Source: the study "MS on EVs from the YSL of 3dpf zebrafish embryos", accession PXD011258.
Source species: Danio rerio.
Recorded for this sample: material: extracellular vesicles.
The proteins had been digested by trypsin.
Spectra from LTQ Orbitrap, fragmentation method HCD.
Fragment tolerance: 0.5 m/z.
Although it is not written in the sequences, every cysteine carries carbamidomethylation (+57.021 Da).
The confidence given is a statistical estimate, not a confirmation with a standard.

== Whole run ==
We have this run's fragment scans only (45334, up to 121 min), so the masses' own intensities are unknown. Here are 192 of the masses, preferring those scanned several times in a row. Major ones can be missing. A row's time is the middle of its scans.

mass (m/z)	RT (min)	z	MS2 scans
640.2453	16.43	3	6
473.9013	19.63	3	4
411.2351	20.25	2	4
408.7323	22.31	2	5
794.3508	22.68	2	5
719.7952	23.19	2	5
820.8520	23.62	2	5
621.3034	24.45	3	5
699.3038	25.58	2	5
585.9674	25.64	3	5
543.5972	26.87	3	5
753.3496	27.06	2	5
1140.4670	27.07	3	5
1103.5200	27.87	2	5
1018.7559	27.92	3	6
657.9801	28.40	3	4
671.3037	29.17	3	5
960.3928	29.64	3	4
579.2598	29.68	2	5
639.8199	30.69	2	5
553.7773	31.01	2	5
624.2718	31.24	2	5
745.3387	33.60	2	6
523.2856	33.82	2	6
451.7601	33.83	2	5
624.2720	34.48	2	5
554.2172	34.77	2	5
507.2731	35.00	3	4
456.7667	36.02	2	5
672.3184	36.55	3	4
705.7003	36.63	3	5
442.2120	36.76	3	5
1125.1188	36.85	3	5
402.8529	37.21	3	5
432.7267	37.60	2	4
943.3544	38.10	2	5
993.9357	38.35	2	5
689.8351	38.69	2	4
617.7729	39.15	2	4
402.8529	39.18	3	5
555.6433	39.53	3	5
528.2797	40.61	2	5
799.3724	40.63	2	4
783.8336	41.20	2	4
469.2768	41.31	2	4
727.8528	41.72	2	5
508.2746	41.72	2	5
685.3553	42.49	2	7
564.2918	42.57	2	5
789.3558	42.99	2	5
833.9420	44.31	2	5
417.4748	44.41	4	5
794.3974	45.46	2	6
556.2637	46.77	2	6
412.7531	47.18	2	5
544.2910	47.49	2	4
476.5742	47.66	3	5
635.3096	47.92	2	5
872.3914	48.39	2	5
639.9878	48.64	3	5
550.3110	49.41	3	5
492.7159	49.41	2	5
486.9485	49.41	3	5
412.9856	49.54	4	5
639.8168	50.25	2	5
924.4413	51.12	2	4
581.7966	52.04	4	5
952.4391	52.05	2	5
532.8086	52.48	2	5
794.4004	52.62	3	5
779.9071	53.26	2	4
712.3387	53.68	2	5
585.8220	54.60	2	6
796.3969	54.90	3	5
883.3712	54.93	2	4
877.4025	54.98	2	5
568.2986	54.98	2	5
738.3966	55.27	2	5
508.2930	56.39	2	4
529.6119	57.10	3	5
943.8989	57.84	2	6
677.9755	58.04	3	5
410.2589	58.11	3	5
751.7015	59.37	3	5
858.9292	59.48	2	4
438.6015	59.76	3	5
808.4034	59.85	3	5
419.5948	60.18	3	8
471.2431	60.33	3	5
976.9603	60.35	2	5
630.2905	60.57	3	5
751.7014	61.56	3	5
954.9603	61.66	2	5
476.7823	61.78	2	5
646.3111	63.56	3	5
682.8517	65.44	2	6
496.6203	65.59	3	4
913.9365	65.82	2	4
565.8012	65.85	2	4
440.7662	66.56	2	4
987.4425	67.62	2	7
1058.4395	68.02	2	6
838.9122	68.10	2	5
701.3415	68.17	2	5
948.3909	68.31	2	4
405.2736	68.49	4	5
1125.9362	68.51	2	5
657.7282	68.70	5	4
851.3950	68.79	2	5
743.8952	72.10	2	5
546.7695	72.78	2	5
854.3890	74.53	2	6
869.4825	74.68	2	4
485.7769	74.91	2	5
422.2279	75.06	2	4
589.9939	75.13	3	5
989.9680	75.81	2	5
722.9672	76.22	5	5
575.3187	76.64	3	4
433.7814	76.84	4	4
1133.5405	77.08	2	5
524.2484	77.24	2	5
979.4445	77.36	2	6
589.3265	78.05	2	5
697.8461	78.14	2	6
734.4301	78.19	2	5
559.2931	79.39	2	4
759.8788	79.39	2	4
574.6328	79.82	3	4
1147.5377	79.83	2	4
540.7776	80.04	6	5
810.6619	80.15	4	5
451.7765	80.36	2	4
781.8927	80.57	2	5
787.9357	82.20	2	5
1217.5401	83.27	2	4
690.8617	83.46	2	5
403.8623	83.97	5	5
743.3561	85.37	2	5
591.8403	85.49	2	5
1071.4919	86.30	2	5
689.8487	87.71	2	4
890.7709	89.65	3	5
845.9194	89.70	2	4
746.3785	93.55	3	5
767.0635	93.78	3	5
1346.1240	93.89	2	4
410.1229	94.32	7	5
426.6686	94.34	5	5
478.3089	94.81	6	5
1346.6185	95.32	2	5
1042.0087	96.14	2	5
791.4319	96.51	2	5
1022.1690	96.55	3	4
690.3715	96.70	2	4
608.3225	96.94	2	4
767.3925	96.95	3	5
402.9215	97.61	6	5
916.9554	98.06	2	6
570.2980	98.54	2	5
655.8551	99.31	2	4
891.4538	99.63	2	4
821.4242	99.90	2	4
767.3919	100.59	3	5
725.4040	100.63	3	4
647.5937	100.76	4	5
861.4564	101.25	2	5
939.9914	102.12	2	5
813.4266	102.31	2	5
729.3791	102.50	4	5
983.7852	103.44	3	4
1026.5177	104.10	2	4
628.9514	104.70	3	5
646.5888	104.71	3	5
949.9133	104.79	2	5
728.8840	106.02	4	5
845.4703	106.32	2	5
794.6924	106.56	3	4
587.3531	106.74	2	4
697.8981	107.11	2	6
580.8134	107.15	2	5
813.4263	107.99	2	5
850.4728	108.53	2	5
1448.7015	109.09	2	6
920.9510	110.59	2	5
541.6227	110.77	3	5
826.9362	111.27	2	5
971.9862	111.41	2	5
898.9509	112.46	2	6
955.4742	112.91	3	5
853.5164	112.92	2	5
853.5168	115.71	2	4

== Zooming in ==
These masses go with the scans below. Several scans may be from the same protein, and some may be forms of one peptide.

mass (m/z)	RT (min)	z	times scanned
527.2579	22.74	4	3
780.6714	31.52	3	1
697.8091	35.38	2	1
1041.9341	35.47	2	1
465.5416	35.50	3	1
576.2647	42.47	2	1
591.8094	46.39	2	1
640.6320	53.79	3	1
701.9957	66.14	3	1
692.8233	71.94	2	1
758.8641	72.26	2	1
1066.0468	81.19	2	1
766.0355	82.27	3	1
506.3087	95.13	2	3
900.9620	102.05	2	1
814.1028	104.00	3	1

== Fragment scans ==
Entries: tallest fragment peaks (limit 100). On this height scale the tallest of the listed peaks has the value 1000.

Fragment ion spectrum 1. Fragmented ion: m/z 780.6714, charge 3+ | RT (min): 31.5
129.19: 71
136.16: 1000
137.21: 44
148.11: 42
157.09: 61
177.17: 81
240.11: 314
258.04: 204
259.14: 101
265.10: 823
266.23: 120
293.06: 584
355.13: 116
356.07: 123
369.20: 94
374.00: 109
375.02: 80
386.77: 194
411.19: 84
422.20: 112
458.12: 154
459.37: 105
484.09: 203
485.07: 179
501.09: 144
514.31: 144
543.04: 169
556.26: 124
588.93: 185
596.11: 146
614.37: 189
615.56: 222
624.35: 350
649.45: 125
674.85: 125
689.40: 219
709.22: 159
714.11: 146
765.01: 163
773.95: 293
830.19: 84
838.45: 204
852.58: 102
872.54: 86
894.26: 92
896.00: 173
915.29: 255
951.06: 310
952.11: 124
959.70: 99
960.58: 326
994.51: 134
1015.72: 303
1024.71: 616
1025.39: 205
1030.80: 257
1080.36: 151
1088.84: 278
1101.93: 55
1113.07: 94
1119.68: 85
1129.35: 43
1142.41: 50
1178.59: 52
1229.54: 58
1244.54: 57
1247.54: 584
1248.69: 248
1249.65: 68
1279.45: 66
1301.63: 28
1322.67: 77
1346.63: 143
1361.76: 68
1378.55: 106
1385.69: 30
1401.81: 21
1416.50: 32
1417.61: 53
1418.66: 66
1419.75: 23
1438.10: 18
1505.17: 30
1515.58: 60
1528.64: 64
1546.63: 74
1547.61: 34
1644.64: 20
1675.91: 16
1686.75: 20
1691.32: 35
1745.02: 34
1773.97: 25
Rank 1: YEEQDEEAVGEEQDGVEKEK
Confidence in the match: confident
Lower-ranked matches: n/a
Source protein: Solute carrier family 13 (Sodium-dependent dicarboxylate transporter), member 2 (slc13a2, Q6P3L2)
Fragment annotation: y6 (689.40), y10++ (596.11), y11 (1247.54), y11++ (624.35), y12 (1346.63), y13 (1417.61), y13++ (709.22), y14 (1546.63), y14++ (773.95), y15 (1675.91), y15++ (838.45), y16++ (896.00), y18++ (1024.71), b2 (293.06), b3 (422.20), b8 (994.51), b11 (1279.45), y1-H2O (129.19), y2-H2O (258.04), y5-H2O (614.37), y11-H2O (1229.54), y14-H2O (1528.64), y14-H2O++ (765.01), y17-H2O++ (951.06), a2 (265.10), Imm-Y (136.16), y11 M+1 (1248.69), y14 M+1 (1547.61)

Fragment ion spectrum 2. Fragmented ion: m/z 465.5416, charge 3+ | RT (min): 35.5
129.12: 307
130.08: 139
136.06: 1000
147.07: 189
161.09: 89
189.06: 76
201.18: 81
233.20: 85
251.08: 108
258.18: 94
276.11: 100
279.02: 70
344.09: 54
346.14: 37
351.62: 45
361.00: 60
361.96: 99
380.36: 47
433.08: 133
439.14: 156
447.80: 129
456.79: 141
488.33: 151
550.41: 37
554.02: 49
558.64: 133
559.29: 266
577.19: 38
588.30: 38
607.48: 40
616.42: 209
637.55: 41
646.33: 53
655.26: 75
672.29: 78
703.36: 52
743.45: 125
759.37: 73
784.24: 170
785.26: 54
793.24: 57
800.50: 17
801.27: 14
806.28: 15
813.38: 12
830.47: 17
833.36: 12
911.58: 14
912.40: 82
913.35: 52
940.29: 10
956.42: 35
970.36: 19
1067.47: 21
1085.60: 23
Rank 1: YDGFKETDYEK
Confidence in the match: confident
Lower-ranked matches: n/a
Source protein: FACT complex subunit SSRP1 (ssrp1a, F1QEB4)
Fragment annotation: y1 (147.07), y2 (276.11), y3 (439.14), y5 (655.26), y6 (784.24), y7 (912.40), y7++ (456.79), y9++ (558.64), y10++ (616.42), b2 (279.02), b8 (956.42), y1-H2O (129.12), y2-H2O (258.18), y7-H2O++ (447.80), a2 (251.08), Imm-Y (136.06), y6 M+1 (785.26), y7 M+1 (913.35)

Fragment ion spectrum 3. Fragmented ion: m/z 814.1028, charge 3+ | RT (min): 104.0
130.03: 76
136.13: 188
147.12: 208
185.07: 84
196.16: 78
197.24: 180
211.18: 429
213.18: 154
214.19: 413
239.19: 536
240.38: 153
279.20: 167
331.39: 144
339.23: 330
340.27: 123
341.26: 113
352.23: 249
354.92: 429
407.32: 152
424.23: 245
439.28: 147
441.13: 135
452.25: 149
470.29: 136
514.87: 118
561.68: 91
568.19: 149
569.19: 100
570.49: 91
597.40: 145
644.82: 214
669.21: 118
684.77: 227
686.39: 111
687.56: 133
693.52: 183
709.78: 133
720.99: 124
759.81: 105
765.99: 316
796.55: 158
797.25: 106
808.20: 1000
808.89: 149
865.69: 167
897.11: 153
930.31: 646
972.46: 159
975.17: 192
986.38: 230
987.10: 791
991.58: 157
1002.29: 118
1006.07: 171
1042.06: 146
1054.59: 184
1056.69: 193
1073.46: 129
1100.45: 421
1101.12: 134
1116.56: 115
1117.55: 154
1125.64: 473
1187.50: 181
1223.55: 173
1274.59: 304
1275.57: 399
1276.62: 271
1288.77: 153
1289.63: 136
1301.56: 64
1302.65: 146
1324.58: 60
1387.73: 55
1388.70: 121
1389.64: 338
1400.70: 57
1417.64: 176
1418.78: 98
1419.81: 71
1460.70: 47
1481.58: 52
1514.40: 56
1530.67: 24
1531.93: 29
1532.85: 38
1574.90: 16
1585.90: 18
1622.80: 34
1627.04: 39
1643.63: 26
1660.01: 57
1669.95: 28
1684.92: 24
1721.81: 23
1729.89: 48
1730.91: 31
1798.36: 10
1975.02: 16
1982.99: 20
Rank 1: QINILEAQIESQKEELDQALK
Confidence in the match: confident
Lower-ranked matches: n/a
Source protein: Uncharacterized protein pbxip1a isoform X1 (pbxip1a, A0A8M2B630)
Fragment annotation: y1 (147.12), y3 (331.39), y6 (687.56), y9 (1073.46), y11 (1288.77), y11++ (644.82), y12 (1417.64), y12++ (709.78), y13 (1530.67), y13++ (765.99), y15 (1729.89), y15++ (865.69), y16++ (930.31), y17++ (986.38), y19++ (1100.45), b12++ (684.77), b17++ (991.58), y1-NH3 (130.03), y12-NH3 (1400.70), b3-NH3 (339.23), b4-NH3 (452.25), b6-H2O (693.52), a2 (214.19), prec-H2O+++ (808.20), y11 M+1 (1289.63), y12 M+1 (1418.78), y15 M+1 (1730.91)

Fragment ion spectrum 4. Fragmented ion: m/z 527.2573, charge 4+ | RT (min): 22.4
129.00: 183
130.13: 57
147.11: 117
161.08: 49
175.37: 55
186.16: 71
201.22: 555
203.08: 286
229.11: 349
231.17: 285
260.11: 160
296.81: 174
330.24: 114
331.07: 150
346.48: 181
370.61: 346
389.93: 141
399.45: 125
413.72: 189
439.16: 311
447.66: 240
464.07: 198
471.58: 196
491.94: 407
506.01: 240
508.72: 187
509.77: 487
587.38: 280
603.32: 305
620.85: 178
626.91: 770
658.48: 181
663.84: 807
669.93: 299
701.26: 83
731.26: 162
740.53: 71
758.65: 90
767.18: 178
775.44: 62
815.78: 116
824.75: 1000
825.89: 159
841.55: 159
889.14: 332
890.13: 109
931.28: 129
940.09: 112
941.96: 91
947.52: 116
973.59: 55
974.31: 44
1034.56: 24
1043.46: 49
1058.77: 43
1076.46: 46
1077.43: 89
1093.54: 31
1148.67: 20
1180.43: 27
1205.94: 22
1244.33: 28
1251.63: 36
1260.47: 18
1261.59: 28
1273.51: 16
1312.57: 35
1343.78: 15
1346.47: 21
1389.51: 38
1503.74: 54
Rank 1: VETEDAEQKETAEKEEIK
Confidence in the match: confident
Lower-ranked matches: n/a
Source protein: Protein GPR108 (gpr108, A0AC58G554)
Fragment annotation: y1 (147.11), y2 (260.11), y6 (775.44), y8 (947.52), y9 (1076.46), y10++ (603.32), y13++ (767.18), y14++ (824.75), y15++ (889.14), y16+++ (626.91), y17+++ (669.93), b2 (229.11), b3 (330.24), b11 (1260.47), y1-H2O (129.00), a2 (201.22), y12++ or b13++ (731.26)

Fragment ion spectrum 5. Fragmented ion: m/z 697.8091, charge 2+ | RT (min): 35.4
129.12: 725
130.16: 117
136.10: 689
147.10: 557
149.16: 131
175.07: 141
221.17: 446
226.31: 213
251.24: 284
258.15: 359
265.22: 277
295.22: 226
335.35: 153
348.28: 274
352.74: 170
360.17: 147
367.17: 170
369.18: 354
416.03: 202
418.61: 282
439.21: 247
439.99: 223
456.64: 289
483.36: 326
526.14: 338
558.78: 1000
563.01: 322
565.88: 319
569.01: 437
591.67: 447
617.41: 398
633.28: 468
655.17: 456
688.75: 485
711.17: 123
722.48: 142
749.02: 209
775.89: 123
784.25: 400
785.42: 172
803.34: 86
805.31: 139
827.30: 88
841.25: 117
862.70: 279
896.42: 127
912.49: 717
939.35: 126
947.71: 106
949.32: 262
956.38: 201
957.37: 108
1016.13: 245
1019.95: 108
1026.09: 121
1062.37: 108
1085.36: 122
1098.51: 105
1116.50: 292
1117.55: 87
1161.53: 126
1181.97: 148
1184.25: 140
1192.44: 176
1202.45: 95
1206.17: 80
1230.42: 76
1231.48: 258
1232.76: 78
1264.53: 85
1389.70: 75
Same neutral mass as scan 2, at another charge and at about the same time. Shared peaks include that scan's b8, y1, y3, y5, y6, y7, y7++ and y9++.
Rank 1: YDGFKETDYEK
Confidence in the match: confident
Lower-ranked matches: n/a
Source protein: FACT complex subunit SSRP1 (ssrp1a, F1QEB4)
Fragment annotation: y1 (147.10), y3 (439.21), y5 (655.17), y6 (784.25), y7 (912.49), y7++ (456.64), y9 (1116.50), y9++ (558.78), b4 (483.36), b7 (841.25), b8 (956.38), y1-H2O (129.12), y9-H2O (1098.51), b8-NH3 (939.35), b10-H2O (1230.42), a2 (251.24), y10 or b10-NH3 (1231.48), prec-H2O++ (688.75), y6 M+1 (785.42), b8 M+1 (957.37), y9 M+1 (1117.55)

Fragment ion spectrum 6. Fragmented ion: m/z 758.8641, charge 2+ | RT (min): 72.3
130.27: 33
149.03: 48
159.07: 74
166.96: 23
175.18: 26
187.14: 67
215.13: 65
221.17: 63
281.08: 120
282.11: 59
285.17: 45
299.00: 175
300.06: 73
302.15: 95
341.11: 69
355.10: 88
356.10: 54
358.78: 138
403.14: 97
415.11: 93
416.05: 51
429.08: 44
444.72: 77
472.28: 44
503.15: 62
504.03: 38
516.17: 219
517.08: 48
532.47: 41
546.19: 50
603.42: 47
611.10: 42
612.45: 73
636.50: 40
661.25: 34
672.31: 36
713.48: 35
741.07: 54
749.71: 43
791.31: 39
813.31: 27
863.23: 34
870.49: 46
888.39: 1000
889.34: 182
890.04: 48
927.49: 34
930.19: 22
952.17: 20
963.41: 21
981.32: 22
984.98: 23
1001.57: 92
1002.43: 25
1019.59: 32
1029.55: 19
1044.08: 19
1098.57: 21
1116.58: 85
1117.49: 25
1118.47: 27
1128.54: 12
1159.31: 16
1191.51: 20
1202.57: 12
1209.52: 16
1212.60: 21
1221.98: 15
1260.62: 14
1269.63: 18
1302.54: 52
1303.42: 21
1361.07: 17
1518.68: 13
Rank 1: LTWDIPAQCQER
Confidence in the match: confident
Lower-ranked matches: n/a
Source protein: Carnitine O-palmitoyltransferase 1, liver isoform (LOC100333227, A0AC58ISI1)
Fragment annotation: y1 (175.18), y6 (791.31), y7 (888.39), y7++ (444.72), y8 (1001.57), y9 (1116.58), y10 (1302.54), b2 (215.13), b4 (516.17), y3-NH3 (415.11), y7-H2O (870.49), y9-H2O (1098.57), a2 (187.14), Imm-W (159.07), b4 M+1 (517.08), y7 M+1 (889.34), y8 M+1 (1002.43), y9 M+1 (1117.49), y10 M+1 (1303.42)

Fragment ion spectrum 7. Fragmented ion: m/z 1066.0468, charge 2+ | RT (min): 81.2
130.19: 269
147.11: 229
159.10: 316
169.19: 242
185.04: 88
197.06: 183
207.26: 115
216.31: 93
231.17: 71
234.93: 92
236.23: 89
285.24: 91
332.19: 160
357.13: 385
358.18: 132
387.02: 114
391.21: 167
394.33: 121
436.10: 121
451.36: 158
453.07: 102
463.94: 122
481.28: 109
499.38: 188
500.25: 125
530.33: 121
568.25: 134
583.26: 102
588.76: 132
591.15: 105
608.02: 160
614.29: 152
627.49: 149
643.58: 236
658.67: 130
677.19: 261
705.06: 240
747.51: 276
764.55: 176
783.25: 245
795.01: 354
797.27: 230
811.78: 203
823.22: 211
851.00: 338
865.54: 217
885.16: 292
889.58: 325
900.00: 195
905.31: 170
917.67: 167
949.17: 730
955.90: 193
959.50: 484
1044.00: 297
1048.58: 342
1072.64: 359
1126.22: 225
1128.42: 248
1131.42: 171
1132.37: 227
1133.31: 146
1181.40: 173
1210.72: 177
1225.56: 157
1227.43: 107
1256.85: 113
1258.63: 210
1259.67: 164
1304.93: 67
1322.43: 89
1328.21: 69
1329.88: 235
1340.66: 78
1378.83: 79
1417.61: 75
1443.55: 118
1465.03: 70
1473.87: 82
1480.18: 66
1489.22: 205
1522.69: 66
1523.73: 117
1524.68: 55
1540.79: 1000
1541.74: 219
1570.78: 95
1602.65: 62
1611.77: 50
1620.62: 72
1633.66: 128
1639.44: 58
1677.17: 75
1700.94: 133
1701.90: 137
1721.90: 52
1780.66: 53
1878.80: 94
Rank 1: AYPVCPNASVIVQENTQLK
Confidence in the match: confident
Lower-ranked matches: n/a
Source protein: Isoleucine--tRNA ligase, cytoplasmic (iars1, A0A8N7UZX0)
Fragment annotation: y1 (147.11), y8 (959.50), y9 (1072.64), y11 (1258.63), y12 (1329.88), y14 (1540.79), y15 (1700.94), y15++ (851.00), y17++ (949.17), b3 (332.19), b5 (591.15), y1-NH3 (130.19), y14-H2O (1522.69), y11 M+1 (1259.67), y14 M+1 (1541.74), y15 M+1 (1701.90)

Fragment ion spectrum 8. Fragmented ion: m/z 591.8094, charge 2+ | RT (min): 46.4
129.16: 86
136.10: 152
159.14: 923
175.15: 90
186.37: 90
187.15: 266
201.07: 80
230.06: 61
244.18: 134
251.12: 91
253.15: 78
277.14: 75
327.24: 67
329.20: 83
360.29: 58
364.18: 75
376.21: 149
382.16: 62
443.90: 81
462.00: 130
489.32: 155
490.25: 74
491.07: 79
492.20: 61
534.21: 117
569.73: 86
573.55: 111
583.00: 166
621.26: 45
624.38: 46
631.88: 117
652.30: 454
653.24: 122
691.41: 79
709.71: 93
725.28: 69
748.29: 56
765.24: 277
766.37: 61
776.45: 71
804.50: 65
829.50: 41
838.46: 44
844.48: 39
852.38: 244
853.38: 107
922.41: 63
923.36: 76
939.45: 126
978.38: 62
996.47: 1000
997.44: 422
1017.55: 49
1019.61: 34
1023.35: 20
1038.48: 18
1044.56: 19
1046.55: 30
Rank 1: SVGSSIYINSR
Confidence in the match: confident
Lower-ranked matches: n/a
Source protein: Calpain-5a (capn5a, A0JMG3)
Fragment annotation: y1 (175.15), y3 (376.21), y4 (489.32), y5 (652.30), y7 (852.38), y8 (939.45), y9 (996.47), b2 (187.15), y6-NH3 (748.29), y8-NH3 (922.41), a2 (159.14), b3 or y2-H2O (244.18), prec-H2O++ (583.00), Imm-Y (136.10), y5 M+1 (653.24), y7 M+1 (853.38), y9 M+1 (997.44)

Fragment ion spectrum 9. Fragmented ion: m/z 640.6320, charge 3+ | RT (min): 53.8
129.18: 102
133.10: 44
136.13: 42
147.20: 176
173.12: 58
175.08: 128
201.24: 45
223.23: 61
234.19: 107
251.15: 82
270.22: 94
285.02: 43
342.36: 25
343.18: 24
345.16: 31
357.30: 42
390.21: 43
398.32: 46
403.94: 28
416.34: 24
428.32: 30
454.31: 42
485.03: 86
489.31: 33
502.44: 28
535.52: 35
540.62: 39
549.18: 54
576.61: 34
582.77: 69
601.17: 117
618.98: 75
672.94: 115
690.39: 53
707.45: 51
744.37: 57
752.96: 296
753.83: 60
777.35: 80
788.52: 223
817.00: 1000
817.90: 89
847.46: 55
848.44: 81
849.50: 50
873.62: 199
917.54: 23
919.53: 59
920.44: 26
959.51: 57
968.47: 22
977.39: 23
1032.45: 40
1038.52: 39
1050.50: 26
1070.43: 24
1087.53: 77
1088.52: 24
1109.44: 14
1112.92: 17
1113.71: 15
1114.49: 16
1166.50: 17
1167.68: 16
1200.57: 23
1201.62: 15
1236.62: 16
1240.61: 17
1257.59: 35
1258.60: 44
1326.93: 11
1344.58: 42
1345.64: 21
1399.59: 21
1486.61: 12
Rank 1: SSLGACSGLQDKDFGYSK
Confidence in the match: confident
Lower-ranked matches: n/a
Source protein: Sodium/potassium-transporting ATPase subunit beta (atp1b4, E7F9R1)
Fragment annotation: y1 (147.20), y2 (234.19), y4 (454.31), y8 (959.51), y9 (1087.53), y10 (1200.57), y11 (1257.59), y12 (1344.58), y12++ (672.94), y13++ (752.96), y14++ (788.52), y15++ (817.00), y16++ (873.62), b2 (175.08), b4 (345.16), b5 (416.34), y1-H2O (129.18), b3-H2O (270.22), b5-H2O (398.32), y10++ or y5 (601.17), Imm-Y (136.13), y9 M+1 (1088.52), y10 M+1 (1201.62), y12 M+1 (1345.64)

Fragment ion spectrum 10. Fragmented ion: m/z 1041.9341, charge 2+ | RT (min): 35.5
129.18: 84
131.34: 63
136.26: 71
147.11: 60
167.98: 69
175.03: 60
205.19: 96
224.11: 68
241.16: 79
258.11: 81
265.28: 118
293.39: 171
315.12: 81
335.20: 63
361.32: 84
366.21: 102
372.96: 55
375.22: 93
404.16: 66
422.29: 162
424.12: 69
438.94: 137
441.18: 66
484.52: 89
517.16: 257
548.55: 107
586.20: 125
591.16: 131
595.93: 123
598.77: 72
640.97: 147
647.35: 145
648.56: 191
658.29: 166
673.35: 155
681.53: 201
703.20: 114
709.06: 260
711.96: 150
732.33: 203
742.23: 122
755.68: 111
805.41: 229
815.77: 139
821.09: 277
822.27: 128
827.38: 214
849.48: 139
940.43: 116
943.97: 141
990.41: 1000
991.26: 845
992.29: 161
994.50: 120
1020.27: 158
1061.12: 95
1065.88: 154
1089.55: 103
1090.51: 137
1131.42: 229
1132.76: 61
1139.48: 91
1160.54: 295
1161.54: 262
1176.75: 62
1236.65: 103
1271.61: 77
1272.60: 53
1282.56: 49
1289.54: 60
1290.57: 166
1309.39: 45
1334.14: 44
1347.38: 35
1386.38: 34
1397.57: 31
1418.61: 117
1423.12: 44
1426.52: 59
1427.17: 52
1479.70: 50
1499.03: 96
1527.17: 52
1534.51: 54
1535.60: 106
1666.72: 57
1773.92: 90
Against scan 1, the neutral mass is about 257.14 Da lighter. Shared peaks include that scan's b2, b3 and b8. Moved by the same mass: that scan's y11 to 990.41 (y9 here), y12 to 1089.55 (y10 here), y13 to 1160.54 (y11 here), y14 to 1289.54 (y12 here), y15 to 1418.61 (y13 here).
Rank 1: YEEQDEEAVGEEQDGVEK
Confidence in the match: confident
Lower-ranked matches: n/a
Source protein: Solute carrier family 13 (Sodium-dependent dicarboxylate transporter), member 2 (slc13a2, Q6P3L2)
Fragment annotation: y1 (147.11), y3 (375.22), y9 (990.41), y10 (1089.55), y11 (1160.54), y12 (1289.54), y13 (1418.61), b2 (293.39), b3 (422.29), b8 (994.50), y1-H2O (129.18), y2-H2O (258.11), y6-NH3 (658.29), y12-H2O (1271.61), b3-H2O (404.16), b5-H2O (647.35), a2 (265.28), y11 M+1 (1161.54)

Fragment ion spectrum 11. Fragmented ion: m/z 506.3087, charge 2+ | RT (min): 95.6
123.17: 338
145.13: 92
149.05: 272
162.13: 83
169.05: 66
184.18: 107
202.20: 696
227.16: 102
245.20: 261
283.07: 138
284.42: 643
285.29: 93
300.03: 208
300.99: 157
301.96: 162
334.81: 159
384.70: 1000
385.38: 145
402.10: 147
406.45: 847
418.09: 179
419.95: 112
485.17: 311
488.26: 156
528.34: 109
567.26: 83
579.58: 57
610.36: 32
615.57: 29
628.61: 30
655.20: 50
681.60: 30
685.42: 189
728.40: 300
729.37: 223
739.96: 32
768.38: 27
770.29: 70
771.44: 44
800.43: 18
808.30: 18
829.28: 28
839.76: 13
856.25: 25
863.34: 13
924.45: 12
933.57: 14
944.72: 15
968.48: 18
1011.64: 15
Rank 1: not identified

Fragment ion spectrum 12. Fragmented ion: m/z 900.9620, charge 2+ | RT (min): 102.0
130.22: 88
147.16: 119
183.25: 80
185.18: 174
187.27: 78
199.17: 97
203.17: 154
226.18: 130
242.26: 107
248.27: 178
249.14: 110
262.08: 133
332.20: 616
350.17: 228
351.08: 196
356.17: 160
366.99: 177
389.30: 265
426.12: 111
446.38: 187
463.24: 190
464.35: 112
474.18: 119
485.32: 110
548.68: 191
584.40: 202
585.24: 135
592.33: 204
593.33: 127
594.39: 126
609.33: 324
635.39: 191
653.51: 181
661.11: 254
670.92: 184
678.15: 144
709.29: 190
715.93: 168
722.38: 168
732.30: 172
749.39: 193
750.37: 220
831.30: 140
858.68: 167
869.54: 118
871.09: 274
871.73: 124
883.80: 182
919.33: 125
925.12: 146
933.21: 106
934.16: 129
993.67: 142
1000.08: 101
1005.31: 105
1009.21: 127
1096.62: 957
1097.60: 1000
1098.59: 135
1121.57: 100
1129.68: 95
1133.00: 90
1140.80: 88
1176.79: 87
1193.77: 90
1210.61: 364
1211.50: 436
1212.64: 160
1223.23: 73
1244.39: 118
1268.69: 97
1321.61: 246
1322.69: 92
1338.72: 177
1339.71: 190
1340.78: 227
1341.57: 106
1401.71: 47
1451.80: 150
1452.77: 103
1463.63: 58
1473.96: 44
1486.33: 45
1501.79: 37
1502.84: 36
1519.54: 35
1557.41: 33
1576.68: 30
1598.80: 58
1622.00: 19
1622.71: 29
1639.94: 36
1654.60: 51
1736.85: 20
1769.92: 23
Rank 1: TTFLQNPQYVFDVTK
Confidence in the match: confident
Lower-ranked matches: n/a
Source protein: Calpain-5a (capn5a, A0JMG3)
Fragment annotation: y1 (147.16), y2 (248.27), y5 (609.33), y9 (1096.62), y10 (1210.61), y11 (1338.72), y12 (1451.80), y13 (1598.80), b2 (203.17), b3 (350.17), b4 (463.24), b11 (1339.71), y5-NH3 (592.33), b2-H2O (185.18), b3-H2O (332.20), y11-NH3 or b11-H2O (1321.61), y12 M+1 (1452.77)

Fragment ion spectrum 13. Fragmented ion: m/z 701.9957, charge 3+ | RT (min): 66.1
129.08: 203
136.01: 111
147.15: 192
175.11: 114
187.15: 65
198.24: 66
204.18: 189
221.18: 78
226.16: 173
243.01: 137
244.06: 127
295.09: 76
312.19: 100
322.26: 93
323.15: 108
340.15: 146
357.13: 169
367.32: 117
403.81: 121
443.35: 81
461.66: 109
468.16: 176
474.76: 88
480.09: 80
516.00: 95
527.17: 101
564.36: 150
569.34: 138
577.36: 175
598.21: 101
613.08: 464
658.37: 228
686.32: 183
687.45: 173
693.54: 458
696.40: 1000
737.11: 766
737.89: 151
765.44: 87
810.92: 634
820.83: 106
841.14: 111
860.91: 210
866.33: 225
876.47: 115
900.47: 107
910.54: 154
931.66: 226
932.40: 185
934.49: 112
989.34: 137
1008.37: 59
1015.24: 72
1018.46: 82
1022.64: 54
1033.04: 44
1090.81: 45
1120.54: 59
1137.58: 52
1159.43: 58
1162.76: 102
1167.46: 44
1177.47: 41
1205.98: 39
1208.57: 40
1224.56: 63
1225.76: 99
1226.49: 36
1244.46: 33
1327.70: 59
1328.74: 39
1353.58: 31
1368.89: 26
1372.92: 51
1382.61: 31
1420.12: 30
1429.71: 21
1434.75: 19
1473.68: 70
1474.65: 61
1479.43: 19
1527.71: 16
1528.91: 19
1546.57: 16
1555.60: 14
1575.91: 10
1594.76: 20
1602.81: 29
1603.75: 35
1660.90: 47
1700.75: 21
Rank 1: QNNQFTFSNIEREEYGK
Confidence in the match: confident
Lower-ranked matches: n/a
Source protein: FACT complex subunit SSRP1 (ssrp1a, F1QEB4)
Fragment annotation: y1 (147.15), y2 (204.18), y3 (367.32), y7 (910.54), y9 (1137.58), y9++ (569.34), y10 (1224.56), y10++ (613.08), y11++ (686.32), y12++ (737.11), y15++ (931.66), b2 (243.01), b3 (357.13), b10++ (598.21), y1-H2O (129.08), y2-NH3 (187.15), y9-NH3 (1120.54), y11-H2O (1353.58), y13-NH3 (1602.81), b2-NH3 (226.16), b3-NH3 (340.15), b4-NH3 (468.16), b10-NH3 (1177.47), prec-H2O+++ (696.40), Imm-Y (136.01), y13-NH3 M+1 (1603.75)

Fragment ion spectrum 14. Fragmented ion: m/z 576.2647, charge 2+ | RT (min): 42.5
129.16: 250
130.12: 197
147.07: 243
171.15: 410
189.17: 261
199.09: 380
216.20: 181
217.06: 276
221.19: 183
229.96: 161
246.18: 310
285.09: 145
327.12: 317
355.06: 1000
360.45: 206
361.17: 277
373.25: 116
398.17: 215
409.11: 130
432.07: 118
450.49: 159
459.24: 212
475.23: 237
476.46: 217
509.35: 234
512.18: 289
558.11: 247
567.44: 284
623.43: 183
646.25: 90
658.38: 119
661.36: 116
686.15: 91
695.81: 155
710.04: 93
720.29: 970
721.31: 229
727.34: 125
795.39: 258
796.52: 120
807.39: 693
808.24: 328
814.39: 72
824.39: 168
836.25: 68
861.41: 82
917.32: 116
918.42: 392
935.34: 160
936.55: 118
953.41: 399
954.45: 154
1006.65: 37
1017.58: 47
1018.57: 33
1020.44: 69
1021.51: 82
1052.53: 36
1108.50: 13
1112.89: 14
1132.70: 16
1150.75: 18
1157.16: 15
Rank 1: DTQSPDFDVK
Confidence in the match: confident
Lower-ranked matches: n/a
Source protein: Calpain-5a (capn5a, A0JMG3)
Fragment annotation: y1 (147.07), y2 (246.18), y3 (361.17), y5 (623.43), y6 (720.29), y7 (807.39), y8 (935.34), b2 (217.06), b4 (432.07), y1-H2O (129.16), y8-NH3 (918.42), b2-H2O (199.09), b3-H2O (327.12), b5-NH3 (512.18), a2 (189.17), prec-H2O++ (567.44), y6 M+1 (721.31), y7 M+1 (808.24)

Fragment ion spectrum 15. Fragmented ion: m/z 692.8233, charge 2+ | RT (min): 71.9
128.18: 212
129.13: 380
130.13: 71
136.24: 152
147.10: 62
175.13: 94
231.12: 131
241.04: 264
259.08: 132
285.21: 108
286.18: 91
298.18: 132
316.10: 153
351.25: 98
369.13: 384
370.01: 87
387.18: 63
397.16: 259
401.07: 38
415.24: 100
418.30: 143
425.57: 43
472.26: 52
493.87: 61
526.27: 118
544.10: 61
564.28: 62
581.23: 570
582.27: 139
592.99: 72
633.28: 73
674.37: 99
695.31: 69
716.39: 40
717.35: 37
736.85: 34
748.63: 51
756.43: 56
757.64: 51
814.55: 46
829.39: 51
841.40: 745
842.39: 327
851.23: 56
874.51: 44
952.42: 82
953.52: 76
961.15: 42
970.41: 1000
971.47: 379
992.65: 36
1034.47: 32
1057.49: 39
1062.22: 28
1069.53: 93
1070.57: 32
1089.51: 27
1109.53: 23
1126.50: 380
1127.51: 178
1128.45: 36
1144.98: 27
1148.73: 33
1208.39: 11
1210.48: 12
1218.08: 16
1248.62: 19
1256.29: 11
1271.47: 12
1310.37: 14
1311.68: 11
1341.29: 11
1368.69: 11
Rank 1: EEGVEFLYNER
Confidence in the match: confident
Lower-ranked matches: n/a
Source protein: Isoleucine--tRNA ligase, cytoplasmic (iars1, A0A8N7UZX0)
Fragment annotation: y1 (175.13), y3 (418.30), y4 (581.23), y6 (841.40), y7 (970.41), y8 (1069.53), y9 (1126.50), b2 (259.08), b3 (316.10), b4 (415.24), b5 (544.10), b10 (1210.48), y3-NH3 (401.07), y7-H2O (952.42), y9-NH3 (1109.53), b2-H2O (241.04), b3-H2O (298.18), b4-H2O (397.16), a2 (231.12), a4 (387.18), b5-H2O or y8-H2O++ (526.27), Imm-Y (136.24), y4 M+1 (582.27), y6 M+1 (842.39), y7 M+1 (971.47), y8 M+1 (1070.57), y9 M+1 (1127.51)

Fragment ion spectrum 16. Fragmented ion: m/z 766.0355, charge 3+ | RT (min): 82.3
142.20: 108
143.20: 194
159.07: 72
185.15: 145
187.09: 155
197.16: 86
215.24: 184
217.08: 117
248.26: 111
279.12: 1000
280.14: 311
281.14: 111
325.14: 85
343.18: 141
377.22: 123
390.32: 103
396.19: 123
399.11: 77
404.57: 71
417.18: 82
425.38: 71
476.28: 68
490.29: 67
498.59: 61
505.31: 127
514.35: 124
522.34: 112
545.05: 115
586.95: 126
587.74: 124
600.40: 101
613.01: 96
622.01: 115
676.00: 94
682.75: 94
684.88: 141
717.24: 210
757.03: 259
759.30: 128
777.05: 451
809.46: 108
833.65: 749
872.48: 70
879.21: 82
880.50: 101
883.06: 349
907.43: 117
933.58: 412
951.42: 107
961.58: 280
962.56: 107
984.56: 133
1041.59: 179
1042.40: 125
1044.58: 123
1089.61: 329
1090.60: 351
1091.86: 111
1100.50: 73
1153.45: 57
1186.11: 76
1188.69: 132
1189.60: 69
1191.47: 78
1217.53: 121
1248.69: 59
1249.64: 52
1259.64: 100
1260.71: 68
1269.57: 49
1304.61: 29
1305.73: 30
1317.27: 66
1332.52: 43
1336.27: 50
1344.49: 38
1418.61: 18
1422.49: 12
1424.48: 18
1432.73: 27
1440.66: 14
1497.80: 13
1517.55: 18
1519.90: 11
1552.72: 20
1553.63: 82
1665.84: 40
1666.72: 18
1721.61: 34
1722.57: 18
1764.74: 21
Rank 1: LTDTTVLGCSGFHGDCLTLTK
Confidence in the match: confident
Lower-ranked matches: n/a
Source protein: Proteasome subunit beta type-1 (psmb1, Q6DRF3)
Fragment annotation: y2 (248.26), y8 (907.43), y9 (1044.58), y10 (1191.47), y11 (1248.69), y11+++ (417.18), y14 (1552.72), y14++ (777.05), y15 (1665.84), y15++ (833.65), y16 (1764.74), y16++ (883.06), y17++ (933.58), y19++ (1041.59), y20++ (1091.86), b2 (215.24), b9 (961.58), b16 (1721.61), y3-H2O (343.18), b2-H2O (197.16), b5-H2O (514.35), a2 (187.09), b9 M+1 (962.56), y11 M+1 (1249.64), y15 M+1 (1666.72), b16 M+1 (1722.57)

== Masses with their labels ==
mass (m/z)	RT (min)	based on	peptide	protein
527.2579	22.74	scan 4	VETEDAEQKETAEKEEIK	gpr108
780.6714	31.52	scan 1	YEEQDEEAVGEEQDGVEKEK	slc13a2
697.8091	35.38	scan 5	YDGFKETDYEK	ssrp1a
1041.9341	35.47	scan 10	YEEQDEEAVGEEQDGVEK	slc13a2
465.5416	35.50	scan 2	YDGFKETDYEK	ssrp1a
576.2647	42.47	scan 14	DTQSPDFDVK	capn5a
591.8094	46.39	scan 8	SVGSSIYINSR	capn5a
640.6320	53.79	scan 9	SSLGACSGLQDKDFGYSK	atp1b4
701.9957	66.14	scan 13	QNNQFTFSNIEREEYGK	ssrp1a
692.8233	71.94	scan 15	EEGVEFLYNER	iars1
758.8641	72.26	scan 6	LTWDIPAQCQER	Carnitine O-palmitoyltransferase 1, liver isoform (A0AC58ISI1)
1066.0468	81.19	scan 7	AYPVCPNASVIVQENTQLK	iars1
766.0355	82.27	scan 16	LTDTTVLGCSGFHGDCLTLTK	psmb1
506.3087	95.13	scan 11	no label	-
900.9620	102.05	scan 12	TTFLQNPQYVFDVTK	capn5a
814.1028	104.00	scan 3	QINILEAQIESQKEELDQALK	pbxip1a

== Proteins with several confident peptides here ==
- Scans 1 and 10: 2 peptides of Solute carrier family 13 (Sodium-dependent dicarboxylate transporter), member 2 (slc13a2, Q6P3L2). These scans cover residues 408-427 of its 613 residues.
- Scans 2, 5 and 13: 2 peptides of FACT complex subunit SSRP1 (ssrp1a, F1QEB4). These scans cover residues 74-84 and 398-414 of its 705 residues.
- Scans 7 and 15: 2 peptides of Isoleucine--tRNA ligase, cytoplasmic (iars1, A0A8N7UZX0). These scans cover residues 673-683 and 1043-1061 of its 1271 residues.
- Scans 8, 12 and 14: 3 peptides of Calpain-5a (capn5a, A0JMG3). These scans cover residues 382-396, 442-452 and 555-564 of its 639 residues.